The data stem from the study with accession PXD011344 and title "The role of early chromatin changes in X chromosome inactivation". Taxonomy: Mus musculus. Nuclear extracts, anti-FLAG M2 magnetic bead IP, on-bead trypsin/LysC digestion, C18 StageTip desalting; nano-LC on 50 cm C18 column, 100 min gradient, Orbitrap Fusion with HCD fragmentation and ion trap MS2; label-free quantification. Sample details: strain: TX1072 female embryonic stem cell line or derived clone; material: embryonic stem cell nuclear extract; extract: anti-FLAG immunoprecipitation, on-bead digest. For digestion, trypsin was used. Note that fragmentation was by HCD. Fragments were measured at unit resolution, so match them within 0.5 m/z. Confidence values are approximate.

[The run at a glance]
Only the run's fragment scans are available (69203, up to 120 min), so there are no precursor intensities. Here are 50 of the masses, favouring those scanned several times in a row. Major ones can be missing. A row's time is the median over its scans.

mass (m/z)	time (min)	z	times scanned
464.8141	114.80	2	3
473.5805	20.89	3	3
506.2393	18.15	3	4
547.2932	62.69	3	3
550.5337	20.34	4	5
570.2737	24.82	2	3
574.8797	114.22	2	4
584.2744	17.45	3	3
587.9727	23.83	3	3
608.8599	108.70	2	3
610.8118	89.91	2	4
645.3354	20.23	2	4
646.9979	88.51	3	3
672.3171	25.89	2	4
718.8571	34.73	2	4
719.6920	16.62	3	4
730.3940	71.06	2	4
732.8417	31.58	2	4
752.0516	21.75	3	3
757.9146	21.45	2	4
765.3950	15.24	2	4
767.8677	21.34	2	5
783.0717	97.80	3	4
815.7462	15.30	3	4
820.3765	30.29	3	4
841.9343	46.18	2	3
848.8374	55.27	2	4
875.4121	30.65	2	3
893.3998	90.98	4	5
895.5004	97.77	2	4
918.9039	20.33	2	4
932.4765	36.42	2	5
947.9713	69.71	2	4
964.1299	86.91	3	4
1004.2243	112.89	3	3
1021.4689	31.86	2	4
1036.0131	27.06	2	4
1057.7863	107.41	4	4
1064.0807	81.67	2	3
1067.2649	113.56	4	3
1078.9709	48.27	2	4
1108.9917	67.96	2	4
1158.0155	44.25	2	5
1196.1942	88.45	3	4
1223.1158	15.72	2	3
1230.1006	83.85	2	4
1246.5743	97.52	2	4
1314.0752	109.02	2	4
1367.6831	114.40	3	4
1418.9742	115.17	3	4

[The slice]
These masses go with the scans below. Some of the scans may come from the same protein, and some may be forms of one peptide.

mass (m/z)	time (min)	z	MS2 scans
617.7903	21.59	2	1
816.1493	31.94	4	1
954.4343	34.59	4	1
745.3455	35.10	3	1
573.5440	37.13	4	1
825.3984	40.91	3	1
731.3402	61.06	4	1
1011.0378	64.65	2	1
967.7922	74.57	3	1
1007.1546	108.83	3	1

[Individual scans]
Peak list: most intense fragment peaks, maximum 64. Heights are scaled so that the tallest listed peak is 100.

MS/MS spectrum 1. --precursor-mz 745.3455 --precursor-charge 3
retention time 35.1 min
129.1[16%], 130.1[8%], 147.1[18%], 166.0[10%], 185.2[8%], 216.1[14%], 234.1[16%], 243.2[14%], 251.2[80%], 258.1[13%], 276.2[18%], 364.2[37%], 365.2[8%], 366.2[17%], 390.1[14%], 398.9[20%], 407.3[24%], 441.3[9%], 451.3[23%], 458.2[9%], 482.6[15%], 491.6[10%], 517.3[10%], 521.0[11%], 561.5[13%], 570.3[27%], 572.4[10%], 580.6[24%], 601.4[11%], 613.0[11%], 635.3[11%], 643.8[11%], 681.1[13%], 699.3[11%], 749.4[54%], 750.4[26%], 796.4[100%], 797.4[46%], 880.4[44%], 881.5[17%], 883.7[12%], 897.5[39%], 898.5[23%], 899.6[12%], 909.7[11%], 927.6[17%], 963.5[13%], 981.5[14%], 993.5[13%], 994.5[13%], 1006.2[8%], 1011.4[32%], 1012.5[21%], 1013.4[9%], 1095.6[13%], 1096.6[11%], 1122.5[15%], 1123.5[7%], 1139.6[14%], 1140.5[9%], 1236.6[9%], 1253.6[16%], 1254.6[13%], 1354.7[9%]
Match: LHISPSNMTNQNTPEYMEK [almost certain]
From: Histone deacetylase 2 (Hdac2, P70288)
Annotated peaks:
  129.1 y1-H2O
  147.1 y1
  251.2 b2
  258.1 y2-H2O
  276.2 y2
  364.2 b3
  365.2 b3 13C
  398.9 y6++
  407.3 y3
  451.3 b4
  491.6 b9++
  570.3 y4 or y9++
  635.3 b6
  699.3 y5
  749.4 b7
  750.4 b7 13C
  796.4 y6
  797.4 y6 13C
  880.4 b8
  881.5 b8 13C
  897.5 y7
  898.5 y7 13C
  963.5 b9-H2O
  981.5 b9
  993.5 y8-H2O
  1011.4 y8
  1012.5 y8 13C
  1095.6 b10
  1096.6 b10 13C
  1122.5 y9-NH3
  1123.5 y9-NH3 13C
  1139.6 y9
  1140.5 y9 13C
  1236.6 y10-NH3
  1253.6 y10
  1254.6 y10 13C
  1354.7 y11

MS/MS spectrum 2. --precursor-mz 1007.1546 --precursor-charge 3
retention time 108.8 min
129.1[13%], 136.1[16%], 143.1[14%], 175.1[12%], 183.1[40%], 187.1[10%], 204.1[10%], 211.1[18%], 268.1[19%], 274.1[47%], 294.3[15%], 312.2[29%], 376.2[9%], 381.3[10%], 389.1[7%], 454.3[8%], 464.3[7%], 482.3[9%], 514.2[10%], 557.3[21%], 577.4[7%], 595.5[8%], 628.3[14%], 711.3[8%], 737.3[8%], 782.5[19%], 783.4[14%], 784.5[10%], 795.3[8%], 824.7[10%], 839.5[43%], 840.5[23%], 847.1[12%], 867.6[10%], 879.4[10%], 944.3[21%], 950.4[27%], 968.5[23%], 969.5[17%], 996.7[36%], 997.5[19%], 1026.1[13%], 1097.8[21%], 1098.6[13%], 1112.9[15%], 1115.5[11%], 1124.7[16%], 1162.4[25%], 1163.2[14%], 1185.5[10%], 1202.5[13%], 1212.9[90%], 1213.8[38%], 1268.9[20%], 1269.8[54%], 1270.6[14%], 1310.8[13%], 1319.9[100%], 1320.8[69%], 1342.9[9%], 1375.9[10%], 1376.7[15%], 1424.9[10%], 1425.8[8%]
Match: GLPITITESDIREMMESFEGPQPADVR with an M+1 precursor [more likely than not]
From: RNA-binding protein 5 (Rbm5, Q91YE7), if the peptide is right
Annotated peaks:
  143.1 a2
  175.1 y1
  268.1 b3
  274.1 y2
  381.3 b4
  389.1 y3
  454.3 a5
  464.3 b5-H2O
  482.3 b5
  557.3 y5
  577.4 b6-H2O
  595.5 b6
  782.5 y7
  839.5 y8
  840.5 y8 13C
  950.4 y25+++ or y9-H2O
  968.5 y9
  969.5 y9 13C
  996.7 y17++
  1026.1 b18++
  1097.8 y19++
  1115.5 y10
  1162.4 y20++
  1202.5 y11
  1212.9 y21++
  1310.8 y23-H2O++
  1319.9 y23++
  1424.9 y25++
  1425.8 b13

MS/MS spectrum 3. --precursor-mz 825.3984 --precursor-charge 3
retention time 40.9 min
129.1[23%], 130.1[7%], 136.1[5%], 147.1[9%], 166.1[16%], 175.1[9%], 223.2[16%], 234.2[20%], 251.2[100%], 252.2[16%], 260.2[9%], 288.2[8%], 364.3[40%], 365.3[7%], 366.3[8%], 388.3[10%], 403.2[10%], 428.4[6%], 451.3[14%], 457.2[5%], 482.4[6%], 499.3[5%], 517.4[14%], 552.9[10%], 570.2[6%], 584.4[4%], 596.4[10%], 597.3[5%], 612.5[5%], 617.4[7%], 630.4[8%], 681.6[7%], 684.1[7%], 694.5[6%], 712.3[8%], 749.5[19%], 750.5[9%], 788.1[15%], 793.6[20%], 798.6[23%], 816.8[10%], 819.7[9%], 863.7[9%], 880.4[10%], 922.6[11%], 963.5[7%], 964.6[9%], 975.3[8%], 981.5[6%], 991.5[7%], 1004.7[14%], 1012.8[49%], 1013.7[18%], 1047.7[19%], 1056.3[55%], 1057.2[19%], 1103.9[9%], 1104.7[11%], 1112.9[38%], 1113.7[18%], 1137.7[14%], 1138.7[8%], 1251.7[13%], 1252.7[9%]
Match: LHISPSNMTNQN[Ammonia-loss]TPEYM[Oxidation]EKIK [about even]; else LHISPSNMTN[Ammonia-loss]QNTPEYM[Oxidation]EKIK [less likely]
From: Histone deacetylase 2 (Hdac2, P70288), if the peptide is right
Annotated peaks, taking the likeliest candidate:
  129.1 y1-H2O
  136.1 imm. Y
  147.1 y1
  223.2 a2
  251.2 b2
  260.2 y2
  364.3 b3
  365.3 b3 13C
  388.3 y3
  451.3 b4
  517.4 y4
  612.5 b11++
  681.6 y11-H2O++
  749.5 b7
  750.5 b7 13C
  819.7 precursor-H2O+++
  863.7 y14++
  880.4 b8
  963.5 b9-H2O
  981.5 b9
  1012.8 y17++
  1056.3 y18++
  1112.9 y19++
  1137.7 y9-NH3
  1138.7 y9-NH3 13C
  1251.7 y10
  1252.7 y10 13C

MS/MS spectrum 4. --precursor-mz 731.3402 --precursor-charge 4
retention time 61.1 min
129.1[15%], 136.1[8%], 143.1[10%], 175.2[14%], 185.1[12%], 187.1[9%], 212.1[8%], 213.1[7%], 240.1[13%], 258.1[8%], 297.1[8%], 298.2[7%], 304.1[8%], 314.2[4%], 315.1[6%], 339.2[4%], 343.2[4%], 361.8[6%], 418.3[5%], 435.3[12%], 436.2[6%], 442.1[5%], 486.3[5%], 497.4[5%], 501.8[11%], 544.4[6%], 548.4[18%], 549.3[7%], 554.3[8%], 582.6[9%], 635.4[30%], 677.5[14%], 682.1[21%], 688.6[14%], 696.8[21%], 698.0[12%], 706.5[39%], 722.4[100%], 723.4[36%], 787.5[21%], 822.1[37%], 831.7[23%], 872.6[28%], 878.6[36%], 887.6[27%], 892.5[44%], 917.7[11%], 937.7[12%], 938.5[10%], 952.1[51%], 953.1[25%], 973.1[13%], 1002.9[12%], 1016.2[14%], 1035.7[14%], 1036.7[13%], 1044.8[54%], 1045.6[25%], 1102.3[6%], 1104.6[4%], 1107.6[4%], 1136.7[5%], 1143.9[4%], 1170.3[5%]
Match: NSFSGHDPQHHTIDSLEQGISSLMER [almost certain]
From: Dixin (Dixdc1, Q80Y83)
Annotated peaks:
  175.2 y1
  185.1 b2-NH3
  304.1 y2
  361.8 y6++
  435.3 y3
  548.4 y4
  549.3 y4 13C
  635.4 y5
  696.8 b19+++
  722.4 y6
  723.4 y6 13C
  787.5 b14++
  822.1 b15-H2O++
  878.6 b16-H2O++
  887.6 b16++
  892.5 y8
  952.1 b17++
  1016.2 b18++
  1035.7 b19-H2O++
  1044.8 b19++
  1107.6 b10

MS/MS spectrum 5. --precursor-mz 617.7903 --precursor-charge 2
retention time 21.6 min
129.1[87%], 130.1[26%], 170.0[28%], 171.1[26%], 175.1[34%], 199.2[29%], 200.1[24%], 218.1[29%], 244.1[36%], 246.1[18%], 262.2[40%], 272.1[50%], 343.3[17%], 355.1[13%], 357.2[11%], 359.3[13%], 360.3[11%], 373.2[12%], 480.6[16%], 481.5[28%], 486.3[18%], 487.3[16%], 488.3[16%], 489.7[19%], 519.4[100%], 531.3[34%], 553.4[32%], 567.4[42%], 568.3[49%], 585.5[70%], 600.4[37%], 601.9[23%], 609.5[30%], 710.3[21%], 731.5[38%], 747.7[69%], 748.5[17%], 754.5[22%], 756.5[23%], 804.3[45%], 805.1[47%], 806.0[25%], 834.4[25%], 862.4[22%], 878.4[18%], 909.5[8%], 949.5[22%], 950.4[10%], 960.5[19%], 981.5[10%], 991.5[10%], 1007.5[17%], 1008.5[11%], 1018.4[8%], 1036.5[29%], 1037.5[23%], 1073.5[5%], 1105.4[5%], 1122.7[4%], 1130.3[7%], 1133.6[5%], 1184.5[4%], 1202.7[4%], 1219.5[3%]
Match: TPSSMSLGPDSR [almost certain]
From: Ninein-like protein (Ninl, Q6ZQ12)
Annotated peaks:
  175.1 y1
  199.2 b2
  244.1 y2-H2O
  262.2 y2
  357.2 y7-H2O++
  359.3 y3-H2O
  373.2 b4
  486.3 b5-H2O
  531.3 y5
  567.4 y11++
  731.5 y7
  862.4 y8
  949.5 y9
  950.4 y9 13C
  1018.4 y10-H2O
  1036.5 y10
  1037.5 y10 13C
  1133.6 y11

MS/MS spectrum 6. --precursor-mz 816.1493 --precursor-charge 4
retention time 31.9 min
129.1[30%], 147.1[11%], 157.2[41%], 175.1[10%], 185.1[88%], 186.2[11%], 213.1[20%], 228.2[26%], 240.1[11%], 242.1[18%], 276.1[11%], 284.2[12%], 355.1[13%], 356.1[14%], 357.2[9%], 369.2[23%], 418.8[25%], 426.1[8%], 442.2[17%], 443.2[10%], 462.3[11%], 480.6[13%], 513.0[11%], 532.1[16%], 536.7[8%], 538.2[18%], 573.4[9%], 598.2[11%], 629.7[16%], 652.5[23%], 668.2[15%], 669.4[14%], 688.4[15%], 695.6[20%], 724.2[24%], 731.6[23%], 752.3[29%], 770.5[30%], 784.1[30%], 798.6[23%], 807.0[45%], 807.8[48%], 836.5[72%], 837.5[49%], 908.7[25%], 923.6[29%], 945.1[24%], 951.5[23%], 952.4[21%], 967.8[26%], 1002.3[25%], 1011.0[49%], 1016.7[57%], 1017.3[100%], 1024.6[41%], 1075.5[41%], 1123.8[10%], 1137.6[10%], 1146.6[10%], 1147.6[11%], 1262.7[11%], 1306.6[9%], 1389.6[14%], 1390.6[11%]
Match: ALVQQYEGQQKSPSESSCSSLTSPSPIHSAK [highly likely]
From: Dixin (Dixdc1, Q80Y83)
Annotated peaks:
  129.1 y1-H2O
  147.1 y1
  157.2 a2
  185.1 b2
  284.2 b3
  418.8 y8++
  442.2 y4
  462.3 y9++
  513.0 y10++
  538.2 y5-NH3
  573.4 y17+++ or b10++
  652.5 y6
  836.5 y8
  923.6 y9
  951.5 y19++
  1017.3 b9
  1024.6 y10
  1137.6 y11

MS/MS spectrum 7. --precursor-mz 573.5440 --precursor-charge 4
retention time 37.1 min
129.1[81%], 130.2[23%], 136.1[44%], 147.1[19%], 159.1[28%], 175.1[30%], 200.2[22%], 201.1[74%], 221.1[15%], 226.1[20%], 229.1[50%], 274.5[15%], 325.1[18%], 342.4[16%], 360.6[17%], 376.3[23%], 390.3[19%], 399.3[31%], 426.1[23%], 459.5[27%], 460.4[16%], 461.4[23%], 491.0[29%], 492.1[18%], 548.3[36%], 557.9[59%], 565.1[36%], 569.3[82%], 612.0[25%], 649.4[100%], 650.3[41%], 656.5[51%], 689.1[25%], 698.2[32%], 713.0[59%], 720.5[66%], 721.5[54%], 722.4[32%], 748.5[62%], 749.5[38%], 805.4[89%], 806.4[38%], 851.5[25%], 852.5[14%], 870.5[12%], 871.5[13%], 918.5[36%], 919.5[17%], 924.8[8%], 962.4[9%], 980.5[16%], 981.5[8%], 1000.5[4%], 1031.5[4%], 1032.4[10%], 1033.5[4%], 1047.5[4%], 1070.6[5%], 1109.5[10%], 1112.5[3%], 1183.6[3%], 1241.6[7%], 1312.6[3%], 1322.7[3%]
Match: KAPKEELASDLEEMATSSAKR [almost certain]
From: Nucleolar protein 56 (Nop56, Q9D6Z1)
Annotated peaks:
  175.1 y1
  200.2 b2
  325.1 y6++
  342.4 b6++
  461.4 y4
  491.0 y9++
  548.3 y5
  569.3 precursor-H2O++++
  612.0 y11++
  649.4 y6
  650.3 y6 13C
  656.5 b12++
  698.2 y19+++
  713.0 y13++
  720.5 y7
  748.5 y14++
  851.5 y8
  852.5 y8 13C
  924.8 y17-H2O++
  962.4 y9-H2O
  980.5 y9
  981.5 y9 13C
  1109.5 y10

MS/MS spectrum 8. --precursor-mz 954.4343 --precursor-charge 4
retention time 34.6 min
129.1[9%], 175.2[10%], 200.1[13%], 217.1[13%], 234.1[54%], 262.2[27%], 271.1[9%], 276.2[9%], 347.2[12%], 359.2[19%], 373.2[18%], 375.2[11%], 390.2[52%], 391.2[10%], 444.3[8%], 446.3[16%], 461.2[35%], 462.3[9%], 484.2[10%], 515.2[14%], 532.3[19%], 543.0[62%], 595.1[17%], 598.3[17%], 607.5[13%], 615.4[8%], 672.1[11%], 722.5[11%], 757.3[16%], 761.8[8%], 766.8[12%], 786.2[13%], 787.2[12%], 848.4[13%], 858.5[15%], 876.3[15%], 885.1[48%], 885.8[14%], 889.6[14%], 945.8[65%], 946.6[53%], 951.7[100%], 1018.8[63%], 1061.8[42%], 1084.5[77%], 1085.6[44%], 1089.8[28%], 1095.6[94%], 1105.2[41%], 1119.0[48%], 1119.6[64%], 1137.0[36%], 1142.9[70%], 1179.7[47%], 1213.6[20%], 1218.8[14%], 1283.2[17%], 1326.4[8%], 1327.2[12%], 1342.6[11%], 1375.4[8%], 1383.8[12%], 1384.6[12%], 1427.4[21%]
Match: NFQAATESISNSENIHNGSLEQTEEPETSSHSPSR [almost certain]
From: Protein FAM193A (Fam193a, Q8CGI1)
Annotated peaks:
  175.2 y1
  234.1 a2
  262.2 y2 or b2
  359.2 y3
  373.2 b3-NH3
  390.2 b3
  391.2 b3 13C
  444.3 b4-NH3
  446.3 y4
  461.2 b4
  462.3 b4 13C
  515.2 b5-NH3
  532.3 b5
  543.0 y10++
  607.5 y11++
  615.4 b6-H2O
  672.1 y12++
  722.5 y13++
  757.3 y7
  858.5 y8
  885.1 y24+++
  951.7 y26+++
  1018.8 y28+++
  1061.8 y29+++
  1084.5 y10
  1085.6 y10 13C
  1095.6 y30+++
  1105.2 y20++
  1119.0 y31+++
  1142.9 y32+++
  1213.6 y11
  1218.8 y22++
  1283.2 y23++
  1326.4 y24++
  1342.6 y12
  1383.8 y25++
  1427.4 y26++

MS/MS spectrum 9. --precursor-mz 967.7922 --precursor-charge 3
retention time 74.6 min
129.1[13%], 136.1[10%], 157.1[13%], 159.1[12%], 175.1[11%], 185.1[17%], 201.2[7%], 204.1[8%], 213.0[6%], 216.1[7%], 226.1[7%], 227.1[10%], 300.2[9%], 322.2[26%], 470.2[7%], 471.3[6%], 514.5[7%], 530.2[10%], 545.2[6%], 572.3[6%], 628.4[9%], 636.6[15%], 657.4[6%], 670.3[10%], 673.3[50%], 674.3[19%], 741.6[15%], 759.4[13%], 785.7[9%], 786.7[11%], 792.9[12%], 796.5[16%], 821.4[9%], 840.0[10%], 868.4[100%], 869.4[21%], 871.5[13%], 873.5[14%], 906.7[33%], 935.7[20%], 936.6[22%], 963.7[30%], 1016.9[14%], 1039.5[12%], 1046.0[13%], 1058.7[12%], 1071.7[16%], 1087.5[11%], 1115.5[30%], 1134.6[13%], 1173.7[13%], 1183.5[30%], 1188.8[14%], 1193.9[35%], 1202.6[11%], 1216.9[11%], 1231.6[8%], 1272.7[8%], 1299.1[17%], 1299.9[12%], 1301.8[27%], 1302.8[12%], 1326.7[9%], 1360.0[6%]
Match: ALDPEFGTVKEEVFHDDDAIPGWEGK [highly likely]
From: Dixin (Dixdc1, Q80Y83)
Annotated peaks:
  129.1 y1-H2O
  157.1 a2
  159.1 imm. W
  185.1 b2
  204.1 y2
  300.2 b3
  572.3 y15+++
  670.3 y12++
  673.3 y6 or b6
  792.9 y21+++
  868.4 y23+++
  906.7 y24+++
  1058.7 b19++ or b10
  1087.5 y10
  1115.5 y20++ or b20++
  1188.8 y21++
  1202.6 y11
  1301.8 y23++

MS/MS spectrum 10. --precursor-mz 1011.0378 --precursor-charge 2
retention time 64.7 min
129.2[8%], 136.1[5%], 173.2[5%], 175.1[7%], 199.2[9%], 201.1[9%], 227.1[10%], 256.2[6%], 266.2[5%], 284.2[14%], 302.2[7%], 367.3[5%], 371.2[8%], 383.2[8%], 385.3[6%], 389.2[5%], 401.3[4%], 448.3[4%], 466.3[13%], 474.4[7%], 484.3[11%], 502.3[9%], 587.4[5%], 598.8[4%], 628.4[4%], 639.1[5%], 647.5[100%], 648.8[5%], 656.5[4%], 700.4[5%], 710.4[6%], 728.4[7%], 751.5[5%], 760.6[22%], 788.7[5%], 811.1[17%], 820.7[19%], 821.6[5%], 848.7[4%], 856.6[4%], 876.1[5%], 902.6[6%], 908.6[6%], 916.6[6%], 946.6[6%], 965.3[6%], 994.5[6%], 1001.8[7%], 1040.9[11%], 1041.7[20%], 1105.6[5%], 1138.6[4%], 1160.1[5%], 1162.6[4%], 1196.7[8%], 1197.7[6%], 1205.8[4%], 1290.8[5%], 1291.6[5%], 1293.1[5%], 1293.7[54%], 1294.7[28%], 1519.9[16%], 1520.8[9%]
Match: LSTVTPEPPSPSQLLQNGR [almost certain]
From: Protein FAM193A (Fam193a, Q8CGI1)
Annotated peaks:
  173.2 a2
  175.1 y1
  201.1 b2
  284.2 b3-H2O
  302.2 b3
  383.2 b4-H2O
  401.3 b4
  484.3 b5-H2O
  502.3 b5
  587.4 y5
  598.8 y11++
  647.5 y12++
  710.4 b7-H2O
  728.4 b7
  760.6 y14++
  811.1 y15++
  994.5 y9-H2O
  1196.7 y11
  1197.7 y11 13C
  1293.7 y12
  1294.7 y12 13C
  1519.9 y14
  1520.8 y14 13C

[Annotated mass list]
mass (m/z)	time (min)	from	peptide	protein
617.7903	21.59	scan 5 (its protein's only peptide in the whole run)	TPSSMSLGPDSR	Ninl (rests on one peptide)
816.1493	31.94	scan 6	ALVQQYEGQQKSPSESSCSSLTSPSPIHSAK	Dixdc1
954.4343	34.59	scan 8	NFQAATESISNSENIHNGSLEQTEEPETSSHSPSR	Fam193a
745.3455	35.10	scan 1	LHISPSNMTNQNTPEYMEK	Hdac2
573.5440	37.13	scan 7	KAPKEELASDLEEMATSSAKR	Nop56
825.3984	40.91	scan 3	LHISPSNMTNQN[Ammonia-loss]TPEYM[Oxidation]EKIK (only a guess)	Hdac2, if the peptide is right
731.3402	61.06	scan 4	NSFSGHDPQHHTIDSLEQGISSLMER	Dixdc1
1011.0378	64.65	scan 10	LSTVTPEPPSPSQLLQNGR	Fam193a
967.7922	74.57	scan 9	ALDPEFGTVKEEVFHDDDAIPGWEGK	Dixdc1
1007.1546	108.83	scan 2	GLPITITESDIREMMESFEGPQPADVR with an M+1 precursor (uncertain)	Rbm5, if the peptide is right

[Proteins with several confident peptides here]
- Scans 4, 6 and 9: 3 peptides of Dixin (Dixdc1, Q80Y83). These scans cover residues 226-256, 553-578 and 674-699 of its 711 residues.
- Scans 8 and 10: 2 peptides of Protein FAM193A (Fam193a, Q8CGI1). These scans cover residues 960-994 and 1127-1145 of its 1231 residues.